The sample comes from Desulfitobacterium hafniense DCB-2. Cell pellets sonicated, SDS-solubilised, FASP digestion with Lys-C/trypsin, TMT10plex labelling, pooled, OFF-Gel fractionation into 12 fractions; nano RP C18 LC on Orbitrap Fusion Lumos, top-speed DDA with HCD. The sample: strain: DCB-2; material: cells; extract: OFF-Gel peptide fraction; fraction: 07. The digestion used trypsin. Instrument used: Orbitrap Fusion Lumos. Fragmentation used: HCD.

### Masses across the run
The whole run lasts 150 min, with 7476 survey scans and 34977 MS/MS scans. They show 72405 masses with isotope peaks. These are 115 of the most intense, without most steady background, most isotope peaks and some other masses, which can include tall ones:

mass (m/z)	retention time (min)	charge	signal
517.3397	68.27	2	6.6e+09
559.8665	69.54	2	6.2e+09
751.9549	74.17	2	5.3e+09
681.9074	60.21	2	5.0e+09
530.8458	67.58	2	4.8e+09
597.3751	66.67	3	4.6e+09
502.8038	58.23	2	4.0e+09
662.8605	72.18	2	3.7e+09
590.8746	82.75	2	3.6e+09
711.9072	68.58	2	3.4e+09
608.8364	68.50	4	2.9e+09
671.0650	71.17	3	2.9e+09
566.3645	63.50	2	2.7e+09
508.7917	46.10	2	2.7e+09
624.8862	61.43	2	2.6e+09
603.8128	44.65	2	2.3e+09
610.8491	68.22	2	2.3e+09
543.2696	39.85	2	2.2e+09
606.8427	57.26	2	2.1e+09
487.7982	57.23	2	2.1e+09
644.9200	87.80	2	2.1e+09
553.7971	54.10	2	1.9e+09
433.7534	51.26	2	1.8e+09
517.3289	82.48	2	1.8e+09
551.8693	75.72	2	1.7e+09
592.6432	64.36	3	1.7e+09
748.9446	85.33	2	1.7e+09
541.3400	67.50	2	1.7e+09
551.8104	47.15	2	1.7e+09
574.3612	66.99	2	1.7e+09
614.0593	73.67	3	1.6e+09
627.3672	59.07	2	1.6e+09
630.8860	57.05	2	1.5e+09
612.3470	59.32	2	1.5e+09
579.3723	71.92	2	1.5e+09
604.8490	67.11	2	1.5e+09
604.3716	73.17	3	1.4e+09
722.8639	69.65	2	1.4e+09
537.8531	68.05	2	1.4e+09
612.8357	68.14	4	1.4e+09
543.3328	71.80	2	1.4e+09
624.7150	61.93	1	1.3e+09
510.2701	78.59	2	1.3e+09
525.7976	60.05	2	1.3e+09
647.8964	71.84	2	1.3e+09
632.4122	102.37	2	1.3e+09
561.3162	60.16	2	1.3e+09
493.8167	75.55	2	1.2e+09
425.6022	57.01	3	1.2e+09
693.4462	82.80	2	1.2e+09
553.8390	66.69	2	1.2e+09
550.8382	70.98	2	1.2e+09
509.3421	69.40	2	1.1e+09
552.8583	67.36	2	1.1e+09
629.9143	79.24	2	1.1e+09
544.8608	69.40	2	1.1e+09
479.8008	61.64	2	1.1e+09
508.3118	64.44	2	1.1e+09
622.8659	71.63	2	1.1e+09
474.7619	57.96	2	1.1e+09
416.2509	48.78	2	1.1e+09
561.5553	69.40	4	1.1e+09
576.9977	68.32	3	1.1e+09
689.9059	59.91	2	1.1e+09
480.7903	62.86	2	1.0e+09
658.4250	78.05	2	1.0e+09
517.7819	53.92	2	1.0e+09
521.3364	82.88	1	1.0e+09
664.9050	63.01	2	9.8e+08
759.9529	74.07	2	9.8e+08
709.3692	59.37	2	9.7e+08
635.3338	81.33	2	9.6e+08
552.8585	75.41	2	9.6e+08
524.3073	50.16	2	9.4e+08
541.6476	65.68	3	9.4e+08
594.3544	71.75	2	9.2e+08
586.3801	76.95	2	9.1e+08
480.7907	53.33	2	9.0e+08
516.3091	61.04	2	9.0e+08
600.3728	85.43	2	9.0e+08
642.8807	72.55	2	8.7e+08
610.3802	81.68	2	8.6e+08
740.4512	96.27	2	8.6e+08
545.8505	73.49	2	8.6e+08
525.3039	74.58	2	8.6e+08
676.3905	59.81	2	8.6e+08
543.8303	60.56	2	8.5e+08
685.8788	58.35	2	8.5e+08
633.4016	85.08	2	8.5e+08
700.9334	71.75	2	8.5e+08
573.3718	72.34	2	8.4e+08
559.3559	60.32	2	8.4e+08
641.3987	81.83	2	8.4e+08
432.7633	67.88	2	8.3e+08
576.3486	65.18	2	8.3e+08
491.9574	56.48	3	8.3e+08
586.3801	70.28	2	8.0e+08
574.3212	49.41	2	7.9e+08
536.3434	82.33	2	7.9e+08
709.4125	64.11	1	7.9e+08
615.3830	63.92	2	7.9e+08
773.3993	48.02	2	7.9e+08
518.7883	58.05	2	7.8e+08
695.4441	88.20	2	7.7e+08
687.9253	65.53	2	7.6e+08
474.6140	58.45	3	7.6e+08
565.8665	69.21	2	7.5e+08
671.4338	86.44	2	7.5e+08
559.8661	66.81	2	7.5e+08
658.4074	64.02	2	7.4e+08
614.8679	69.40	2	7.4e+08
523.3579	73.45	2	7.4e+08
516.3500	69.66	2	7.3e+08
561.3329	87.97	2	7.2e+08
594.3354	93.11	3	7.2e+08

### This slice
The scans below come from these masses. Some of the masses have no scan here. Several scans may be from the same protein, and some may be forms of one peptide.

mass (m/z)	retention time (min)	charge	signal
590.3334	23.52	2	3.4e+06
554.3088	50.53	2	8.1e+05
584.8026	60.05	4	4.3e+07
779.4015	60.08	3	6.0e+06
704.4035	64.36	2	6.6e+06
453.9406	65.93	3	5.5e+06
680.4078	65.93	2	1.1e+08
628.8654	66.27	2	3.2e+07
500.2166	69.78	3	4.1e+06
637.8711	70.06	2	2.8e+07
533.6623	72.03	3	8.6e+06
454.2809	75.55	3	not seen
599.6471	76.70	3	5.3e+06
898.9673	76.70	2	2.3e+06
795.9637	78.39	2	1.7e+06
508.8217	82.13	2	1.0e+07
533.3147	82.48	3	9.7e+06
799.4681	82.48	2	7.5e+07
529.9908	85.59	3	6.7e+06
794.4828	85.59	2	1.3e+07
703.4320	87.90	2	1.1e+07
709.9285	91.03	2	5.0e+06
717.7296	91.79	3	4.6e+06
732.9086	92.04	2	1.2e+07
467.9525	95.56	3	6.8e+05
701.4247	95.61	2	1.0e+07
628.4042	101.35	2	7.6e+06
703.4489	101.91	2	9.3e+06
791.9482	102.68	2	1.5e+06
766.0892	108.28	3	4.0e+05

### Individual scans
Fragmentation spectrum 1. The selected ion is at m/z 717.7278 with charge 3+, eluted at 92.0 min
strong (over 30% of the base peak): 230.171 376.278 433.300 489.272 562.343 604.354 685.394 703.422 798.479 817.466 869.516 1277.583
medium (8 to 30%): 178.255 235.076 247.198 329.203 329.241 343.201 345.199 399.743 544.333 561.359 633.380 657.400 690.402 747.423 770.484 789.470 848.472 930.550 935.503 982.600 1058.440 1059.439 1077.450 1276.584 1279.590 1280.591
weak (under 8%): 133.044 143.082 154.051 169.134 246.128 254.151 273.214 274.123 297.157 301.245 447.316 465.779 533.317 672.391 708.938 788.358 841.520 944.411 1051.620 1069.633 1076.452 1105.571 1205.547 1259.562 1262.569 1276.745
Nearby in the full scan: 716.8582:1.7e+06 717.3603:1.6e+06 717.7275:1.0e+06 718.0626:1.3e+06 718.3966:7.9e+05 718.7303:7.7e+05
Annotated peaks: y1 +K[+229.1629] 376.278, y2 +G 433.300, y3 +E 562.343, y4 +A 633.380, y5 +N 747.423, y6 +T 848.472, y7 +S 935.503, b1 +[+229.1629]-V 329.241, b2 +C[+57.0215] 489.272, b4 +PV 685.394, b5 +L 798.479, b6 +A 869.516, b7 +I 982.600, b8 +S 1069.633, y3-H2O 544.333, y9-CH4SO 1105.571, b8-H2O 1051.620, a1 301.245, a4 657.400, a5 770.484, a6 841.520, internal-SM[+15.9949] 235.076, Imm-C(cam) 133.044, intact tag 230.171
Likeliest peptide: [+229.1629]-VC[+57.0215]PVLAISM[+15.9949]STNAEGK[+229.1629]
Est. probability: 99%
Protein: 4Fe-4S ferredoxin iron-sulfur binding domain protein (Dhaf_2122, B8FS20)

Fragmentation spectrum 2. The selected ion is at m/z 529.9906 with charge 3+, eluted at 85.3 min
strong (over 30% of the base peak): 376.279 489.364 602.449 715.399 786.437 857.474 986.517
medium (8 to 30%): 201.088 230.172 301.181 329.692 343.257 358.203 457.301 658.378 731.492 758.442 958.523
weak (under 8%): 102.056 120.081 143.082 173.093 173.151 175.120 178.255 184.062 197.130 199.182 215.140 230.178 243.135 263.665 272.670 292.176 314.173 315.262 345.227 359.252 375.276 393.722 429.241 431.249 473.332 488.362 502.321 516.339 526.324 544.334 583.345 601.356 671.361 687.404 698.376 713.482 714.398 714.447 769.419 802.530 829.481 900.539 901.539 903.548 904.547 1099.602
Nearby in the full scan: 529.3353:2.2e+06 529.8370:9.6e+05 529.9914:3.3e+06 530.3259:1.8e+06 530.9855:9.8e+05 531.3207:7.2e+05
Annotated peaks: y1 +K[+229.1629] 376.279, y2 +L 489.364, y3 +L 602.449, y4 +E 731.492, y5 +A 802.530, b1 +[+229.1629]-I 343.257, b2 +N 457.301, b3 +S 544.334, b4 +G 601.356, b5 +G 658.378, b6 +G 715.399, b7 +A 786.437, b8 +A 857.474, b9 +E 986.517, b10 +L 1099.602, y1-NH3 359.252, y4-H2O 713.482, b3-H2O 526.324, b4-H2O 583.345, b6-NH3 698.376, a1 315.262, a3 516.339, a6 687.404, a7 758.442, a8 829.481, a9 958.523, internal-AA 143.082, internal-AE-CO 173.093, internal-AE 201.088, internal-EL-CO 215.140, internal-EL 243.135, internal-AEL 314.173, Imm-E 102.056, intact tag 230.172
Likeliest peptide: [+229.1629]-INSGGGAAELLK[+229.1629]
Est. probability: 99%
Protein: L-lactate permease (Dhaf_3391, B8G2Q9)

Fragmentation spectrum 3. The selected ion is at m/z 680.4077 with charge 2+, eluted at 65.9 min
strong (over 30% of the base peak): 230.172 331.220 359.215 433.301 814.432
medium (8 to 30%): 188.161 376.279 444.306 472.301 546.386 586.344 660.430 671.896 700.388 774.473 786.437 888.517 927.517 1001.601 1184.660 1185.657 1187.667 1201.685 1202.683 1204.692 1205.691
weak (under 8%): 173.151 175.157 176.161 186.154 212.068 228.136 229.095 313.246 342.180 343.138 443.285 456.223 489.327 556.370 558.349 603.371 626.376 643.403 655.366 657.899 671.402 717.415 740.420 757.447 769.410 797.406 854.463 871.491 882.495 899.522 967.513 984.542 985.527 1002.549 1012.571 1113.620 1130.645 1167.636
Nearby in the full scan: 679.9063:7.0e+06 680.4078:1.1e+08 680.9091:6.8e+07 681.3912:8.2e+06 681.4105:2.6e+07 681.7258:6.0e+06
Annotated peaks: y1 +K[+229.1629] 376.279, y2 +G 433.301, y3 +L 546.386, y4 +N 660.430, y5 +N 774.473, y6 +N 888.517, y7 +I 1001.601, b1 +[+229.1629]-E 359.215, b2 +I 472.301, b3 +N 586.344, b4 +N 700.388, b5 +N 814.432, b6 +L 927.517, b7 +G 984.542, y4-NH3 643.403, y5-NH3 757.447, y6-NH3 871.491, b5-NH3 797.406, b7-NH3 967.513, a1 331.220, a2 444.306, a3 558.349, a5 786.437, a6 899.522, p-H2O++ 671.402, p-NH3++ 671.896, internal-IN 228.136, internal-NN 229.095, internal-INN 342.180, internal-NNN 343.138, internal-INNN 456.223, intact tag 230.172
Likeliest peptide: [+229.1629]-EINNNLGK[+229.1629]
Est. probability: 99%
Protein: Asp23/Gls24 family envelope stress response protein (Dhaf_3838, B8FS66)

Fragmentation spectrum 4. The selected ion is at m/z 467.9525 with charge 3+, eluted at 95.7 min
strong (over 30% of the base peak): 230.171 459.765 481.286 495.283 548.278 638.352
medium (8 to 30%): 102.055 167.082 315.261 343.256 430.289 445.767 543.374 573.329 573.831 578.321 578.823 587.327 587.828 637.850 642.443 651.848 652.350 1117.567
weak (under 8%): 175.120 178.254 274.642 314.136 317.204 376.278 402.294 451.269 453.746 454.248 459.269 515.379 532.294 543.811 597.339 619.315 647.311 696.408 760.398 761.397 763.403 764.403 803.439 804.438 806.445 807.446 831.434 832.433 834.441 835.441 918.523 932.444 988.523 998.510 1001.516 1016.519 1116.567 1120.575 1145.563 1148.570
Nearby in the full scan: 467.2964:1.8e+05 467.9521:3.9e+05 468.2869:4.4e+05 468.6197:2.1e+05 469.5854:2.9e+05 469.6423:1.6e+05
Annotated peaks: y1 +R 175.120, y4 +PM[+15.9949]L 532.294, b1 +[+229.1629]-S 317.204, b2 +L 430.289, b3 +L 543.374, b4 +V 642.443, y5-CH4SO 597.339, y6-CH4SO 696.408, a2 402.294, a3 515.379, Imm-E 102.055, intact tag 230.171
Likeliest peptide: [+229.1629]-SLLVVEPM[+15.9949]LR
Est. probability: 90%
Protein: Argininosuccinate lyase (argH, B8FWX3)

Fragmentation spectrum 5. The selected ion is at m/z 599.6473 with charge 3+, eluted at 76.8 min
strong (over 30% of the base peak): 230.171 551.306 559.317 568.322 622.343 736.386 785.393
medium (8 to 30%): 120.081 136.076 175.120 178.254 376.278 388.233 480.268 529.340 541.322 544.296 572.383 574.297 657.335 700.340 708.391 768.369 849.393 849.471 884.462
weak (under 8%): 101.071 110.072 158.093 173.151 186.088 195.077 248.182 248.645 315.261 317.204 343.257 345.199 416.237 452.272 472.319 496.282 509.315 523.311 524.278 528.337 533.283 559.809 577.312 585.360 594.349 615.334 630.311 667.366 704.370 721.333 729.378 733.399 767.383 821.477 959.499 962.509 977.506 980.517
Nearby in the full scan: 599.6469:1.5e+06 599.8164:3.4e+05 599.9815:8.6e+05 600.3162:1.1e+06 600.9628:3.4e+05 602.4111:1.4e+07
Annotated peaks: y1 +R 175.120, y3 +NV 388.233, y5 +GE 574.297, y6 +M[+15.9949] 721.333, y7 +Q 849.393, b1 +[+229.1629]-S 317.204, b2 +Y 480.268, b3 +A 551.306, b4 +A 622.343, b5 +N 736.386, b6 +L 849.471, y1-NH3 158.093, y6-CH4SO 657.335, y7-CH4SO 785.393, y8-CH4SO 884.462, a2 452.272, a3 523.311, a4 594.349, a5 708.391, a6 821.477, internal-AN 186.088, Imm-Q 101.071, Imm-Y 136.076, intact tag 230.171
Likeliest peptide: [+229.1629]-SYAANLVQM[+15.9949]GENVR
Est. probability: 99%
Protein: 4Fe-4S ferredoxin iron-sulfur binding domain protein (Dhaf_2122, B8FS20)

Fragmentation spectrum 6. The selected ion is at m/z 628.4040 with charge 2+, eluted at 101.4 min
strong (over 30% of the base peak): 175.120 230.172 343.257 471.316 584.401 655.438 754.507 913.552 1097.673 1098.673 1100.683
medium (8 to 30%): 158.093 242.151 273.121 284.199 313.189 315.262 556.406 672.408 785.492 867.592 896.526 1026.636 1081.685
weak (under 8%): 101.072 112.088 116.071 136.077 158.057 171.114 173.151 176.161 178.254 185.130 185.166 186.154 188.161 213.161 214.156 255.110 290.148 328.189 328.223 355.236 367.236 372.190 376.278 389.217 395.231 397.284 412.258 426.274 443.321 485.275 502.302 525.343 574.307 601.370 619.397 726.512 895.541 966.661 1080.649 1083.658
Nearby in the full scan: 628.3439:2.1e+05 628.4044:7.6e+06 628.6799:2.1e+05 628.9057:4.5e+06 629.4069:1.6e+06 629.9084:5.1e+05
Annotated peaks: y1 +R 175.120, y2 +D 290.148, y3 +V 389.217, y4 +L 502.302, y5 +V 601.370, y6 +A 672.408, y7 +L 785.492, y8 +Q 913.552, b1 +[+229.1629]-I 343.257, b2 +Q 471.316, b3 +L 584.401, b4 +A 655.438, b5 +V 754.507, b6 +L 867.592, b7 +V 966.661, b8 +D 1081.685, y1-NH3 158.093, y2-NH3 273.121, y3-NH3 372.190, y4-NH3 485.275, y8-H2O 895.541, y8-NH3 896.526, a1 315.262, a2 443.321, a3 556.406, a5 726.512, p-H2O++ 619.397, internal-AV 171.114, internal-LA 185.130, internal-VL-CO 185.166, internal-VL 213.161, internal-QL-CO 214.156, internal-QL 242.151, internal-LAV 284.199, internal-QLA 313.189, internal-LVD 328.189, internal-LAVL 397.284, internal-QLAV 412.258, Imm-Q 101.072, Imm-R-NH3 112.088, intact tag 230.172
Likeliest peptide: [+229.1629]-IQLAVLVDR
Est. probability: 99%
Protein: Bifunctional protein PyrR (pyrR, B8FT14)

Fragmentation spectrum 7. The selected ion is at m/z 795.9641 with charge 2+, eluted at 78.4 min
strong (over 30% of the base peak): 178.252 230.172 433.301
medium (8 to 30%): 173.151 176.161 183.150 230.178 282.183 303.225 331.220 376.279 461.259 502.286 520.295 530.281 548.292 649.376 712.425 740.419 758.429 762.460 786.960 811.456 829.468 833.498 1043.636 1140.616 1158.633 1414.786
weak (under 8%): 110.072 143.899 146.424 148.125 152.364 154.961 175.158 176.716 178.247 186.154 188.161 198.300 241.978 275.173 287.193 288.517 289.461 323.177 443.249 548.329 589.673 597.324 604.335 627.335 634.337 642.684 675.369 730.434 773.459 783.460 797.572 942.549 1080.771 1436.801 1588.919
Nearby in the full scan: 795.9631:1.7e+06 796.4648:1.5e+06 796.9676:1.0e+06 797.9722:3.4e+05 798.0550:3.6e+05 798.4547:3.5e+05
Annotated peaks: no ion series assigned
Likeliest peptide: unassigned

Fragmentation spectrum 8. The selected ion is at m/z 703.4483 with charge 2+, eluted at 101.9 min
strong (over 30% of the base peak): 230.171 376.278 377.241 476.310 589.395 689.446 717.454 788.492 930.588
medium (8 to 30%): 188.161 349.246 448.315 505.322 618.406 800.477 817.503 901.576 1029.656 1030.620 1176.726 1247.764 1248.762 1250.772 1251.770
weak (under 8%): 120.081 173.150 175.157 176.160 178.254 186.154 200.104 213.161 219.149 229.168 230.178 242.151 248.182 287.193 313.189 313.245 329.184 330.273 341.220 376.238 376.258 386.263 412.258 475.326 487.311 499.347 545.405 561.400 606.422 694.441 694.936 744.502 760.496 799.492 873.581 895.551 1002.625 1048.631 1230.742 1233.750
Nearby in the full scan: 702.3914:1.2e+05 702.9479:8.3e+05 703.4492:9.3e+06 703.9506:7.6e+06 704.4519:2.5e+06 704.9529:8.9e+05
Annotated peaks: y1 +K[+229.1629] 376.278, y2 +E 505.322, y3 +I 618.406, y4 +A 689.446, y5 +Q 817.503, y6 +L 930.588, y7 +V 1029.656, b1 +[+229.1629]-F 377.241, b2 +V 476.310, b3 +L 589.395, b4 +Q 717.454, b5 +A 788.492, b6 +I 901.576, b7 +E 1030.620, y2-H2O 487.311, y5-H2O 799.492, y5-NH3 800.477, a1 349.246, a2 448.315, a3 561.400, a5 760.496, a6 873.581, a7 1002.625, p-H2O++ 694.441, p-NH3++ 694.936, internal-QA 200.104, internal-VL 213.161, internal-LQ 242.151, internal-LQA 313.189, internal-VLQ 341.220, internal-VLQA 412.258, Imm-F 120.081, intact tag 230.171
Likeliest peptide: [+229.1629]-FVLQAIEK[+229.1629]
Est. probability: 99%
Protein: 4Fe-4S ferredoxin iron-sulfur binding domain protein (Dhaf_2122, B8FS20)

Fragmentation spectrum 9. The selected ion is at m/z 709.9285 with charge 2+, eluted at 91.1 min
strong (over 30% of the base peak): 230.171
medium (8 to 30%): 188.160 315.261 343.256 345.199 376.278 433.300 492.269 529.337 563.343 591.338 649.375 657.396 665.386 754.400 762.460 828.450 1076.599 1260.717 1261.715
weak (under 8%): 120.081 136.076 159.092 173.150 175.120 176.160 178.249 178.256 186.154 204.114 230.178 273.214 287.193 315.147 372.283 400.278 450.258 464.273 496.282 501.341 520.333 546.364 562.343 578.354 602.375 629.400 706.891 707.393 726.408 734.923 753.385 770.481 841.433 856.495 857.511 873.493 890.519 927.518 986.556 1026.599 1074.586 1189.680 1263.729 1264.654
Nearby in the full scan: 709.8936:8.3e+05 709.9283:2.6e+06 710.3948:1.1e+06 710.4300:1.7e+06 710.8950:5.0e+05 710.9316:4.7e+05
Annotated peaks: y1 +K[+229.1629] 376.278, y2 +G 433.300, y3 +E 562.343, y4 +S 649.375, y5 +I 762.460, y6 +Q 890.519, y7 +W 1076.599, b1 +[+229.1629]-I 343.256, b2 +W 529.337, b3 +Q 657.396, b4 +I 770.481, b5 +S 857.511, b6 +E 986.556, y6-NH3 873.493, a1 315.261, a2 501.341, a3 629.400, Imm-W 159.092, intact tag 230.171
Likeliest peptide: [+229.1629]-IWQISEGK[+229.1629]
Est. probability: 99%
Protein: 4Fe-4S ferredoxin iron-sulfur binding domain protein (Dhaf_2122, B8FS20)

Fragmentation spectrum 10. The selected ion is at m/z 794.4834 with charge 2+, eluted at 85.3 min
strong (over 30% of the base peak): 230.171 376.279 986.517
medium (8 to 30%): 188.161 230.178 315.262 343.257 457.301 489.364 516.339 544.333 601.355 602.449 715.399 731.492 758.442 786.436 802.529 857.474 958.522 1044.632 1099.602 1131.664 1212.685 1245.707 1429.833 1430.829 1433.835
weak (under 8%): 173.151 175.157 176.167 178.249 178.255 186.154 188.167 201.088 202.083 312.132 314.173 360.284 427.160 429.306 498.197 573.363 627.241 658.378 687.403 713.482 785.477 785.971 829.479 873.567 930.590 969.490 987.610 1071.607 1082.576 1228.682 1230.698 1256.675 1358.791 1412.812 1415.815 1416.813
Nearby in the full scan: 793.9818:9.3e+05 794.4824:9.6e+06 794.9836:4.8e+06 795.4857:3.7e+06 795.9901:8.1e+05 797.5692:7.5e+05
Same neutral mass as scan 2, in a different charge state and at about the same time. Recurring here: scan 2's b8, b9, b10, y1, y2, y3, y4 and y5.
Annotated peaks: y1 +K[+229.1629] 376.279, y2 +L 489.364, y3 +L 602.449, y4 +E 731.492, y5 +A 802.529, y6 +A 873.567, y7 +G 930.590, y8 +G 987.610, y9 +G 1044.632, y10 +S 1131.664, y11 +N 1245.707, b1 +[+229.1629]-I 343.257, b2 +N 457.301, b3 +S 544.333, b4 +G 601.355, b5 +G 658.378, b6 +G 715.399, b7 +A 786.436, b8 +A 857.474, b9 +E 986.517, b10 +L 1099.602, b11 +L 1212.685, y4-H2O 713.482, y11-NH3 1228.682, b9-NH3 969.490, b10-NH3 1082.576, a1 315.262, a2 429.306, a3 516.339, a4 573.363, a6 687.403, a7 758.442, a8 829.479, a9 958.522, a10 1071.607, p-H2O++ 785.477, p-NH3++ 785.971, internal-AE 201.088, internal-NS 202.083, internal-AEL 314.173, intact tag 230.171
Likeliest peptide: [+229.1629]-INSGGGAAELLK[+229.1629]
Est. probability: 99%
Protein: L-lactate permease (Dhaf_3391, B8G2Q9)

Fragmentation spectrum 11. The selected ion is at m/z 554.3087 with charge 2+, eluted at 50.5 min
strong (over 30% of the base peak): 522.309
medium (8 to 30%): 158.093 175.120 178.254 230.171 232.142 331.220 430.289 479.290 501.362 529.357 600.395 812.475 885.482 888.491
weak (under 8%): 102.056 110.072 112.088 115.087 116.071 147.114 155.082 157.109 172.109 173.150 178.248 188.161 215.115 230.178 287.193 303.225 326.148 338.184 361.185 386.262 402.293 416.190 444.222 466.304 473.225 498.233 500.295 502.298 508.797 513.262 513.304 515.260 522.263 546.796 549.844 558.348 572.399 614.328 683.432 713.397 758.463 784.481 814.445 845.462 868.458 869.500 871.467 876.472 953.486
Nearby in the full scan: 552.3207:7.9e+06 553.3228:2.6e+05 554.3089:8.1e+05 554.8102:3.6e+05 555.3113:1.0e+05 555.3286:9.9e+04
Annotated peaks: y1 +R 175.120, y2 +G 232.142, y3 +Q[+0.9840] 361.185, b1 +[+229.1629]-T 331.220, b2 +V 430.289, b3 +V 529.357, b4 +A 600.395, b6 +M[+15.9949]Q[+0.9840] 876.472, y1-H2O 157.109, y1-NH3 158.093, y2-NH3 215.115, y4-CH4SO 444.222, y5-CH4SO 515.260, y6-CH4SO 614.328, y7-CH4SO 713.397, b5-CH4SO 683.432, b6-CH4SO 812.475, b7-CH4SO 869.500, a1 303.225, a2 402.293, a3 501.362, a4 572.399, p-CH4SO++ 522.309, Imm-R-NH3 112.088, intact tag 230.171
Likeliest peptide: [+229.1629]-TVVAM[+15.9949]Q[+0.9840]GR
Est. probability: 99%
Protein: Purine nucleoside phosphorylase (Dhaf_3448, B8FPN4)

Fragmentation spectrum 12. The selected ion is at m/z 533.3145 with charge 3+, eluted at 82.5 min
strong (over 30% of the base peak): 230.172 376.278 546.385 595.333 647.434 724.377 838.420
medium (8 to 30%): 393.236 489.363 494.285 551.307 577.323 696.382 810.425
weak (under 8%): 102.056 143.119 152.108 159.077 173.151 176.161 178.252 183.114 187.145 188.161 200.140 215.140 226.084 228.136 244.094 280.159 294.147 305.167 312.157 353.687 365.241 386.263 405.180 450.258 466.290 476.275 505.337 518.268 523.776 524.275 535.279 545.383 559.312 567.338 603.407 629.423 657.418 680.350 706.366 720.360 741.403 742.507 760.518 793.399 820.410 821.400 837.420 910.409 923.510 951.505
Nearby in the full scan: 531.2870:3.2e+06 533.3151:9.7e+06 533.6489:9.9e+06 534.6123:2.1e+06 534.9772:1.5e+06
Annotated peaks: y1 +K[+229.1629] 376.278, y2 +L 489.363, y3 +G 546.385, y4 +T 647.434, y5 +L 760.518, b1 +[+229.1629]-Y 393.236, b2 +T 494.285, b3 +T 595.333, b4 +E 724.377, b5 +N 838.420, b6 +L 951.505, y4-H2O 629.423, y5-H2O 742.507, b2-H2O 476.275, b3-H2O 577.323, b4-H2O 706.366, b5-H2O 820.410, b5-NH3 821.400, a1 365.241, a2 466.290, a3 567.338, a4 696.382, a5 810.425, a6 923.510, internal-TG 159.077, internal-LT-CO 187.145, internal-NL-CO 200.140, internal-LT 215.140, internal-EN-H2O 226.084, internal-NL 228.136, internal-EN 244.094, Imm-E 102.056, intact tag 230.172
Likeliest peptide: [+229.1629]-YTTENLTGLK[+229.1629]
Est. probability: 99%
Protein: Asp23/Gls24 family envelope stress response protein (Dhaf_3838, B8FS66)

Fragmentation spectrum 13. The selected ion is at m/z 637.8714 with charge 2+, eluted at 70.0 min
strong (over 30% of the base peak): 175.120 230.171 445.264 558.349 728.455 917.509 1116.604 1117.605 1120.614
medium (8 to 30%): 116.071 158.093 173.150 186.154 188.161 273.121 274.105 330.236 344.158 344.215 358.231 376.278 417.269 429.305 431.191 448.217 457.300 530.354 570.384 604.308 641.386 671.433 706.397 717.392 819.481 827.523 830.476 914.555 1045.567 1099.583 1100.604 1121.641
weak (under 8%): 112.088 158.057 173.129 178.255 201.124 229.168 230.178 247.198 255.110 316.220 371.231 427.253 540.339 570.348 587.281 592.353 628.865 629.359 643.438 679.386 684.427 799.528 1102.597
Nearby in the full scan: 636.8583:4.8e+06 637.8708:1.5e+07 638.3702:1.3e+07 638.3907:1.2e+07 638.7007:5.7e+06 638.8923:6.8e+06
Annotated peaks: y1 +R 175.120, y4 +SAD 448.217, y6 +GV 604.308, y7 +I 717.392, y8 +L 830.476, y9 +S 917.509, b1 +[+229.1629]-Q 358.231, b2 +S 445.264, b3 +L 558.349, b4 +I 671.433, b5 +G 728.455, b6 +V 827.523, b7 +S 914.555, y1-NH3 158.093, y2-NH3 273.121, y3-NH3 344.158, y4-NH3 431.191, y6-NH3 587.281, b2-H2O 427.253, b3-H2O 540.339, a1 330.236, a2 417.269, a3 530.354, a4 643.438, a6 799.528, p-H2O++ 628.865, p-NH3++ 629.359, internal-SL-CO 173.129, internal-SL 201.124, internal-SAD 274.105, internal-SLIG 371.231, Imm-R-NH3 112.088, intact tag 230.171
Likeliest peptide: [+229.1629]-QSLIGVSADR
Est. probability: 99%
Protein: L-lactate permease (Dhaf_3391, B8G2Q9)

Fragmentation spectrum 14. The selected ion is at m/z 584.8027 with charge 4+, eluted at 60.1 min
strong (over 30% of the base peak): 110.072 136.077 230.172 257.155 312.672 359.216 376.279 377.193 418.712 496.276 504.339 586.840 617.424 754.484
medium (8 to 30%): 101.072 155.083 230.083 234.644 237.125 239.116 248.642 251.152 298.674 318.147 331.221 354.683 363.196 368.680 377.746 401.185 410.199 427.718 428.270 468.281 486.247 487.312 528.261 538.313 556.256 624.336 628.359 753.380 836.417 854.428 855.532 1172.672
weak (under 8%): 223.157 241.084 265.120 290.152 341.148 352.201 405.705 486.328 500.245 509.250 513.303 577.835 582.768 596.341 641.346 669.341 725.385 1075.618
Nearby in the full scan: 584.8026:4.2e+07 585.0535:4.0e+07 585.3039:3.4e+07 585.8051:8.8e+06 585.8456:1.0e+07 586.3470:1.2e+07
Annotated peaks: y1 +K[+229.1629] 376.279, y2 +Q 504.339, y3 +L 617.424, y4 +H 754.484, y4++ 377.746, y5 +T 855.532, y5++ 428.270, y7 +GY 1075.618, y7++ 538.313, y8 +P 1172.672, y8++ 586.840, b1 +[+229.1629]-E 359.216, b2 +H 496.276, b2++ 248.642, b3 +Q 624.336, b3++ 312.672, b4 +E 753.380, b4++ 377.193, b5 +T 854.428, b5++ 427.718, b6++ +Y 509.250, b7++ +M[+15.9949] 582.768, y2-H2O 486.328, y2-NH3 487.312, y8-H2O++ 577.835, b4-NH3++ 368.680, b5-H2O 836.417, b5-H2O++ 418.712, b6-H2O++ 500.245, a1 331.221, a2 468.281, a3 596.341, a4 725.385, internal-PG 155.083, internal-HL-CO 223.157, internal-TY-CO 237.125, internal-TH 239.116, internal-HL 251.152, internal-TY 265.120, internal-PGY 318.147, internal-THL 352.201, internal-PGYTH 556.256, internal-PGYTHL 669.341, Imm-Q 101.072, Imm-H 110.072, Imm-Y 136.077, intact tag 230.172
Likeliest peptide: [+229.1629]-EHQETYM[+15.9949]PGYTHLQK[+229.1629]
Est. probability: 99%
Protein: Argininosuccinate lyase (argH, B8FWX3)

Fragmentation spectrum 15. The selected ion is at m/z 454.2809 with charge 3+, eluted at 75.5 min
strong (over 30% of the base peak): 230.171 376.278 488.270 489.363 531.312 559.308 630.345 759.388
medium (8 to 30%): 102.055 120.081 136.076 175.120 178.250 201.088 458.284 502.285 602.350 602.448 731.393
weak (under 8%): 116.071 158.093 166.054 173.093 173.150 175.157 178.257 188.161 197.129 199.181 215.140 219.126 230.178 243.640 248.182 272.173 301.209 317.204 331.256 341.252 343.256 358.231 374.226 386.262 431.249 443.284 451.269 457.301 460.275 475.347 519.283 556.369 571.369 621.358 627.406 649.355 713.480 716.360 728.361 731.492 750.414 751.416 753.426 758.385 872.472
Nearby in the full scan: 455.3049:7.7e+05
Relative to scan 2, the neutral mass is about 227.13 Da lighter. Recurring here: scan 2's y1, y2, y3 and y4. Shifted by that mass: that scan's b3 to 317.204 (b1 here), b4 to 374.226 (b2 here), b5 to 431.249 (b3 here), b6 to 488.270 (b4 here), b7 to 559.308 (b5 here).
Annotated peaks: y1 +K[+229.1629] 376.278, y2 +L 489.363, y3 +L 602.448, y4 +E 731.492, b1 +[+229.1629]-S 317.204, b2 +G 374.226, b3 +G 431.249, b4 +G 488.270, b5 +A 559.308, b6 +A 630.345, b7 +E 759.388, b8 +L 872.472, y4-H2O 713.480, a4 460.275, a5 531.312, a6 602.350, a7 731.393, internal-AE-CO 173.093, internal-AE 201.088, Imm-E 102.055, intact tag 230.171
Likeliest peptide: [+229.1629]-SGGGAAELLK[+229.1629]
Est. probability: 99%
Protein: L-lactate permease (Dhaf_3391, B8G2Q9)

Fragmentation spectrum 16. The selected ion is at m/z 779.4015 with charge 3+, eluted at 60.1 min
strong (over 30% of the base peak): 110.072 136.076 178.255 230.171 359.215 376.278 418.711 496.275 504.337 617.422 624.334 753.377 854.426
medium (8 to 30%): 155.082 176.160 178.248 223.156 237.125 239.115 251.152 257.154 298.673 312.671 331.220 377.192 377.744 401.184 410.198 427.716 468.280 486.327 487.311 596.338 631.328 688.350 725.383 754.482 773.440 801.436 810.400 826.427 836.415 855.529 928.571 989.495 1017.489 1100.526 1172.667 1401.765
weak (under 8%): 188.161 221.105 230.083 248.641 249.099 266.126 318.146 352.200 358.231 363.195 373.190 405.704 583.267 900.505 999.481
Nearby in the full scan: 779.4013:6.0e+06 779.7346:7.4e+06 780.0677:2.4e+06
The same neutral mass as scan 14, in a different charge state and at about the same time. Recurring here: that scan's b5++, y1, y2, y3, y4, y4++, y5 and y8.
Annotated peaks: y1 +K[+229.1629] 376.278, y2 +Q 504.337, y3 +L 617.422, y4 +H 754.482, y4++ 377.744, y5 +T 855.529, y8 +PGY 1172.667, y14++ 989.495, b1 +[+229.1629]-E 359.215, b2 +H 496.275, b2++ 248.641, b3 +Q 624.334, b3++ 312.671, b4 +E 753.377, b4++ 377.192, b5 +T 854.426, b5++ 427.716, b6 +Y 1017.489, y2-H2O 486.327, y2-NH3 487.311, b5-H2O 836.415, b5-H2O++ 418.711, b6-H2O 999.481, b7-CH4SO 1100.526, a1 331.220, a2 468.280, a3 596.338, a4 725.383, a5 826.427, internal-PG 155.082, internal-TH-H2O 221.105, internal-HL-CO 223.156, internal-TH 239.115, internal-HL 251.152, internal-HQ 266.126, internal-PGY 318.146, internal-THL 352.200, Imm-H 110.072, Imm-Y 136.076, intact tag 230.171
Likeliest peptide: [+229.1629]-EHQETYM[+15.9949]PGYTHLQK[+229.1629]
Est. probability: 99%
Protein: Argininosuccinate lyase (argH, B8FWX3)

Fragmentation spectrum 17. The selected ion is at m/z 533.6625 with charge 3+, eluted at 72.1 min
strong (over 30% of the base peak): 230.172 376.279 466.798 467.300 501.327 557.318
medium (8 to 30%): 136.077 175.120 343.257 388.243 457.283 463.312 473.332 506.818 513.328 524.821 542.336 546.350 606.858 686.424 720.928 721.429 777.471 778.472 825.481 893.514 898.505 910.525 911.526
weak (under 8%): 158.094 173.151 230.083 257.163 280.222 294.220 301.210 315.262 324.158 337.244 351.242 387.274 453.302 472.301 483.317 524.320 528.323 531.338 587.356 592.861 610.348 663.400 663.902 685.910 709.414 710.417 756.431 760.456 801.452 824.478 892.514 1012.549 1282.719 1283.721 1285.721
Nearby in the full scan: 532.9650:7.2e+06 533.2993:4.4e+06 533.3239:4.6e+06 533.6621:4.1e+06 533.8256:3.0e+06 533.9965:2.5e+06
Annotated peaks: y1 +R 175.120, y3 +LV 387.274, y5 +AE 587.356, y6 +V 686.424, y7 +D 801.452, y8 +P 898.505, y9 +N 1012.549, b1++ +[+229.1629]-K[+229.1629] 294.220, b2++ +N 351.242, b4++ +PD 457.283, b5++ +V 506.818, b6++ +A 542.336, b7++ +E 606.858, b8++ +L 663.400, y1-NH3 158.094, y2-NH3 257.163, intact tag 230.172, b8++ isotope 663.902
Likeliest peptide: [+229.1629]-K[+229.1629]NPDVAELVR
Est. probability: 99%
Protein: Argininosuccinate lyase (argH, B8FWX3)

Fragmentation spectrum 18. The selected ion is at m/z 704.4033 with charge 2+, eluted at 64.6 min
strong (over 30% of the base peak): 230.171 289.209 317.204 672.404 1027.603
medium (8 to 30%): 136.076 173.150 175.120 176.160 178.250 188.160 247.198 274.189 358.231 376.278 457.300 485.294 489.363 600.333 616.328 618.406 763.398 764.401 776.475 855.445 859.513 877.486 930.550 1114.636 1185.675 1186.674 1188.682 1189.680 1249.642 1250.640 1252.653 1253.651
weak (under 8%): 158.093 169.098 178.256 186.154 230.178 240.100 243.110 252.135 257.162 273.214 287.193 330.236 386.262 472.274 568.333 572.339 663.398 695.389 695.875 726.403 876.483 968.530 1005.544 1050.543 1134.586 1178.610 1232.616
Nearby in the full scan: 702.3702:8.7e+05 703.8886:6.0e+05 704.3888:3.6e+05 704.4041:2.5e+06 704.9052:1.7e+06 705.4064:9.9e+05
Annotated peaks: y1 +K[+229.1629] 376.278, y2 +L 489.363, y3 +E 618.406, y5 +AS 776.475, b1 +[+229.1629]-S 317.204, b3 +PA 485.294, y6-CH4SO 859.513, y7-CH4SO 930.550, y8-CH4SO 1027.603, b4-CH4SO 568.333, b6-CH4SO 726.403, b7-CH4SO 855.445, b8-CH4SO 968.530, a1 289.209, a2 386.262, a3 457.300, p-CH4SO++ 672.404, intact tag 230.171
Likeliest peptide: [+229.1629]-SPAM[+15.9949]ASELK[+229.1629]
Est. probability: 99%
Protein: histidine kinase (Dhaf_1231, B8G173)

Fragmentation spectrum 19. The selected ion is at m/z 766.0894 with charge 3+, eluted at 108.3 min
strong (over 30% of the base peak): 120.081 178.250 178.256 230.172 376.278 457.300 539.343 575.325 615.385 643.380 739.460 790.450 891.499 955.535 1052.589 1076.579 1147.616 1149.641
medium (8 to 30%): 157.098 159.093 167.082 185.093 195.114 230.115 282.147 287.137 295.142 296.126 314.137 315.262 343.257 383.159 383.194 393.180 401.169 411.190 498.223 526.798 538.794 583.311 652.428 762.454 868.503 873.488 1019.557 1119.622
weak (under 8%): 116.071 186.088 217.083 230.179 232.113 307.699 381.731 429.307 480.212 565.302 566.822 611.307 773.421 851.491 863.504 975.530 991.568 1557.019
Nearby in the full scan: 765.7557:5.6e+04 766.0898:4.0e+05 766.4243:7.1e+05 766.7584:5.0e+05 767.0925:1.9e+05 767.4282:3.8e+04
Annotated peaks: y1 +K[+229.1629] 376.278, y2 +Y 539.343, y3 +L 652.428, y4 +S 739.460, y5 +E 868.503, y6 +S 955.535, y7 +P 1052.589, y7++ 526.798, y8 +P 1149.641, y8++ 575.325, b1 +[+229.1629]-I 343.257, b2 +N 457.300, b3 +W 643.380, b4 +F 790.450, b5 +T 891.499, b6 +Q 1019.557, b7 +G 1076.579, b8 +A 1147.616, b4-NH3 773.421, b5-H2O 873.488, a1 315.262, a2 429.307, a3 615.385, a4 762.454, a5 863.504, a6 991.568, a8 1119.622, internal-PS-CO 157.098, internal-PS-H2O 167.082, internal-PS 185.093, internal-QG 186.088, internal-PP 195.114, internal-SE 217.083, internal-TQ 230.115, internal-PPS 282.147, internal-TQG 287.137, internal-PSE-H2O 296.126, internal-PSE 314.137, internal-PSES 401.169, internal-PPSE 411.190, internal-PPSES 498.223, internal-PPSESL 611.307, Imm-F 120.081, Imm-W 159.093, intact tag 230.172
Likeliest peptide: [+229.1629]-INWFTQGAPPSESLYK[+229.1629]
Est. probability: 99%
Protein: 4Fe-4S ferredoxin iron-sulfur binding domain protein (Dhaf_2122, B8FS20)

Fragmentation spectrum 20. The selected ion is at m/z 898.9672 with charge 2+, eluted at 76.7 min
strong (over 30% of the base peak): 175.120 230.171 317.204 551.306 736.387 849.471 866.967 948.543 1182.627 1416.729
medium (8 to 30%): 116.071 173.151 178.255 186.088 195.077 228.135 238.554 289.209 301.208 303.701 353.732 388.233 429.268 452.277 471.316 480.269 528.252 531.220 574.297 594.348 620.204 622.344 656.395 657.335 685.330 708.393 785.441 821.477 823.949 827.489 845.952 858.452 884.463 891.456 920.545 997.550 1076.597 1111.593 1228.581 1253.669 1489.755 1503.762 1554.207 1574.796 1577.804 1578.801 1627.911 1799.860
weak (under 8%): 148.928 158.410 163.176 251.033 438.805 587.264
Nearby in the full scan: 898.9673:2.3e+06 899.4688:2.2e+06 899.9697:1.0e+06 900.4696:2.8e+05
The same neutral mass as scan 5, at another charge and at about the same time. The peaks in common include that scan's b2, b3, b4, b5, b6, y1, y3 and y5.
Annotated peaks: y1 +R 175.120, y3 +NV 388.233, y5 +GE 574.297, b1 +[+229.1629]-S 317.204, b2 +Y 480.269, b3 +A 551.306, b4 +A 622.344, b5 +N 736.387, b6 +L 849.471, b7 +V 948.543, b8 +Q 1076.597, y6-CH4SO 657.335, y8-CH4SO 884.463, y9-CH4SO 997.550, y10-CH4SO 1111.593, y11-CH4SO 1182.627, y12-CH4SO 1253.669, y13-CH4SO 1416.729, a1 289.209, a2 452.277, a4 594.348, a5 708.393, a6 821.477, a7 920.545, p-CH4SO++ 866.967, intact tag 230.171
Likeliest peptide: [+229.1629]-SYAANLVQM[+15.9949]GENVR
Est. probability: 99%
Protein: 4Fe-4S ferredoxin iron-sulfur binding domain protein (Dhaf_2122, B8FS20)

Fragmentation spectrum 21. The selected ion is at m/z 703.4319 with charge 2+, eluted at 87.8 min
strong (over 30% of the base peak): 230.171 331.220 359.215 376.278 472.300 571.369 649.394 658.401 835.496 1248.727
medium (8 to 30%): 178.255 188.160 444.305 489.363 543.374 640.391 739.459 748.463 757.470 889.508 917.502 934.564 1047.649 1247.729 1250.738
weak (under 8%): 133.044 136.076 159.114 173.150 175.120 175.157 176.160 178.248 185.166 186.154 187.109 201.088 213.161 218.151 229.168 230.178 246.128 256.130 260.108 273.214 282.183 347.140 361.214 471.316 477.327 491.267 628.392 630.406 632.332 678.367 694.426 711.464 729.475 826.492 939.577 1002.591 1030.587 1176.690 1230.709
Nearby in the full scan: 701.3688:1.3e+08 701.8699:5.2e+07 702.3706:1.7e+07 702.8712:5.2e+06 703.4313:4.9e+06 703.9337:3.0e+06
Annotated peaks: y1 +K[+229.1629] 376.278, y2 +I 489.363, y3 +C[+57.0215] 649.394, y4 +V 748.463, y5 +S 835.496, y6 +V 934.564, y7 +I 1047.649, b1 +[+229.1629]-E 359.215, b2 +I 472.300, b3 +V 571.369, b4 +S 658.401, b5 +V 757.470, b6 +C[+57.0215] 917.502, b7 +I 1030.587, b4-H2O 640.391, b5-H2O 739.459, a1 331.220, a2 444.305, a3 543.374, a4 630.406, a5 729.475, a6 889.508, a7 1002.591, p-H2O++ 694.426, internal-VS-CO 159.114, internal-IV-CO 185.166, internal-VS 187.109, internal-IV 213.161, internal-VC[+57.0215] 260.108, internal-SVC[+57.0215] 347.140, Imm-C(cam) 133.044, intact tag 230.171
Likeliest peptide: [+229.1629]-EIVSVC[+57.0215]IK[+229.1629]
Est. probability: 99%
Protein: Bifunctional protein PyrR (pyrR, B8FT14)

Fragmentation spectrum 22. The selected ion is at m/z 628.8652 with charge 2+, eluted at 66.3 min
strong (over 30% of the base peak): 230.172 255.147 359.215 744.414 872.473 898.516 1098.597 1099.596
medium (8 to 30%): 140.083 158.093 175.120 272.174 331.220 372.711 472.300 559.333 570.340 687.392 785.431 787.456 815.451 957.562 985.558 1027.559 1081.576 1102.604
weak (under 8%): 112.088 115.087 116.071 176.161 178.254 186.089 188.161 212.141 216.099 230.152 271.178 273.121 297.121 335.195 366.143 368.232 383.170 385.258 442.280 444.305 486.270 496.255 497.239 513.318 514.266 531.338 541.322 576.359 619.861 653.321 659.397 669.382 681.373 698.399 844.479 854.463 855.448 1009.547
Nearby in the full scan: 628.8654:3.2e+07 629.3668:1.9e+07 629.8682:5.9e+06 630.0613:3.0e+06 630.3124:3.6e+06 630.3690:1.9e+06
Annotated peaks: y1 +R 175.120, y2 +P 272.174, y3 +L 385.258, y4 +G 442.280, y5 +A 513.318, y6 +G 570.340, y7 +Q 698.399, y8 +S 785.431, y9 +L 898.516, b1 +[+229.1629]-E 359.215, b2 +L 472.300, b3 +S 559.333, b4 +Q 687.392, b5 +G 744.414, b6 +A 815.451, b7 +G 872.473, b8 +L 985.558, y1-NH3 158.093, y2-NH3 255.147, y3-NH3 368.232, y7-NH3 681.373, b3-H2O 541.322, b4-H2O 669.382, b7-H2O 854.463, b7-NH3 855.448, a1 331.220, a2 444.305, a3 531.338, a4 659.397, a6 787.456, a7 844.479, a8 957.562, p-H2O++ 619.861, internal-QG 186.089, internal-SQ 216.099, internal-SQG 273.121, Imm-R-NH3 112.088, intact tag 230.172
Likeliest peptide: [+229.1629]-ELSQGAGLPR
Est. probability: 99%
Protein: Uncharacterized protein (Dhaf_1512, B8FP39)

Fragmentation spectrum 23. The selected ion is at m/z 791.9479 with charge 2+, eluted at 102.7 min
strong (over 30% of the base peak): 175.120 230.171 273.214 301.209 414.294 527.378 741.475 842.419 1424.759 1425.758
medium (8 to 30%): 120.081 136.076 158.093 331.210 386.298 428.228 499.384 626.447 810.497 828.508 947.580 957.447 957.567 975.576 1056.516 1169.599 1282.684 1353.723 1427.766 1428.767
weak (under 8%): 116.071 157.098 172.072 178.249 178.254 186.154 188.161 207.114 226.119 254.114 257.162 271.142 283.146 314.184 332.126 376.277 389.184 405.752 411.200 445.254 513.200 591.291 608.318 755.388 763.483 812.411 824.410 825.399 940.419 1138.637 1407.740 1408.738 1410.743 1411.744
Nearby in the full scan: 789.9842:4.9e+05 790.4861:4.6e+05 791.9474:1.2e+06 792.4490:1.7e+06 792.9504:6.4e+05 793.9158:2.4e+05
Annotated peaks: y1 +R 175.120, y3 +GV 331.210, y4 +N 445.254, y5 +Y 608.318, y6 +F 755.388, y7 +S 842.419, y8 +D 957.447, y9 +V 1056.516, y10 +L 1169.599, y11 +L 1282.684, b1 +[+229.1629]-A 301.209, b2 +L 414.294, b3 +L 527.378, b4 +V 626.447, b5 +D 741.475, b6 +S 828.508, b7 +F 975.576, b8 +Y 1138.637, y1-NH3 158.093, y2-NH3 257.162, y3-NH3 314.184, y4-NH3 428.228, y5-NH3 591.291, y7-H2O 824.410, y7-NH3 825.399, y8-NH3 940.419, b6-H2O 810.497, b7-H2O 957.567, a1 273.214, a2 386.298, a3 499.384, a7 947.580, internal-GV 157.098, internal-NG 172.072, internal-NGV 271.142, internal-DSFY 513.200, Imm-F 120.081, Imm-Y 136.076, intact tag 230.171
Likeliest peptide: [+229.1629]-ALLVDSFYNGVR
Est. probability: 99%
Protein: 4Fe-4S ferredoxin iron-sulfur binding domain protein (Dhaf_2122, B8FS20)

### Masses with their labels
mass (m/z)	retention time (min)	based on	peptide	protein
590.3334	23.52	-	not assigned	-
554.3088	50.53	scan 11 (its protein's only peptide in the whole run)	[+229.1629]-TVVAM[+15.9949]Q[+0.9840]GR	Purine nucleoside phosphorylase (B8FPN4) (rests on one peptide)
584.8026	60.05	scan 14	[+229.1629]-EHQETYM[+15.9949]PGYTHLQK[+229.1629]	argH
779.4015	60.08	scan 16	[+229.1629]-EHQETYM[+15.9949]PGYTHLQK[+229.1629]	argH
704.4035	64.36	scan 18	[+229.1629]-SPAM[+15.9949]ASELK[+229.1629]	histidine kinase (B8G173)
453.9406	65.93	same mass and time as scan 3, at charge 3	[+229.1629]-EINNNLGK[+229.1629]	Asp23/Gls24 family envelope stress response protein (B8FS66)
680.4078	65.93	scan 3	[+229.1629]-EINNNLGK[+229.1629]	Asp23/Gls24 family envelope stress response protein (B8FS66)
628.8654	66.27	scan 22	[+229.1629]-ELSQGAGLPR	Uncharacterized protein (B8FP39)
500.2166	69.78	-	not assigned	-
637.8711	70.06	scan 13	[+229.1629]-QSLIGVSADR	L-lactate permease (B8G2Q9)
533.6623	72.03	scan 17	[+229.1629]-K[+229.1629]NPDVAELVR	argH
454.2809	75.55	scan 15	[+229.1629]-SGGGAAELLK[+229.1629]	L-lactate permease (B8G2Q9)
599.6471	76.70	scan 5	[+229.1629]-SYAANLVQM[+15.9949]GENVR	4Fe-4S ferredoxin iron-sulfur binding domain protein (B8FS20)
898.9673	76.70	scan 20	[+229.1629]-SYAANLVQM[+15.9949]GENVR	4Fe-4S ferredoxin iron-sulfur binding domain protein (B8FS20)
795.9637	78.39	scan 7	not assigned	-
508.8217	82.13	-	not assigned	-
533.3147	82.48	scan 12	[+229.1629]-YTTENLTGLK[+229.1629]	Asp23/Gls24 family envelope stress response protein (B8FS66)
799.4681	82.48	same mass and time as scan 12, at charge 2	[+229.1629]-YTTENLTGLK[+229.1629]	Asp23/Gls24 family envelope stress response protein (B8FS66)
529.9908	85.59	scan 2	[+229.1629]-INSGGGAAELLK[+229.1629]	L-lactate permease (B8G2Q9)
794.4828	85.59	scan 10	[+229.1629]-INSGGGAAELLK[+229.1629]	L-lactate permease (B8G2Q9)
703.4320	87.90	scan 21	[+229.1629]-EIVSVC[+57.0215]IK[+229.1629]	pyrR
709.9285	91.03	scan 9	[+229.1629]-IWQISEGK[+229.1629]	4Fe-4S ferredoxin iron-sulfur binding domain protein (B8FS20)
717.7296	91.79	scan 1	[+229.1629]-VC[+57.0215]PVLAISM[+15.9949]STNAEGK[+229.1629]	4Fe-4S ferredoxin iron-sulfur binding domain protein (B8FS20)
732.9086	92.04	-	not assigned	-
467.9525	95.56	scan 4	[+229.1629]-SLLVVEPM[+15.9949]LR	argH
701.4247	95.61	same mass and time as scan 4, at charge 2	[+229.1629]-SLLVVEPM[+15.9949]LR	argH
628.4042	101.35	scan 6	[+229.1629]-IQLAVLVDR	pyrR
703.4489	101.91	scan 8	[+229.1629]-FVLQAIEK[+229.1629]	4Fe-4S ferredoxin iron-sulfur binding domain protein (B8FS20)
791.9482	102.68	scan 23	[+229.1629]-ALLVDSFYNGVR	4Fe-4S ferredoxin iron-sulfur binding domain protein (B8FS20)
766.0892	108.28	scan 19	[+229.1629]-INWFTQGAPPSESLYK[+229.1629]	4Fe-4S ferredoxin iron-sulfur binding domain protein (B8FS20)

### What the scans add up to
- Scans 1, 5, 8, 9, 19, 20 and 23: 6 peptides of 4Fe-4S ferredoxin iron-sulfur binding domain protein (Dhaf_2122, B8FS20). These scans cover residues 17-32, 62-69, 81-92, 239-252, 303-318 and 362-369 of its 421 residues.
- Scans 2, 10, 13 and 15: 3 peptides of L-lactate permease (Dhaf_3391, B8G2Q9). These scans cover residues 93-102 and 437-448 of its 623 residues.
- Scans 3 and 12: 2 peptides of Asp23/Gls24 family envelope stress response protein (Dhaf_3838, B8FS66). These scans cover residues 4-11 and 94-103 of its 118 residues.
- Scans 4, 14, 16 and 17: 3 peptides of Argininosuccinate lyase (argH, B8FWX3). These scans cover residues 144-158, 283-292 and 337-346 of its 461 residues.
- Scans 6 and 21: 2 peptides of Bifunctional protein PyrR (pyrR, B8FT14). These scans cover residues 130-138 and 160-167 of its 183 residues.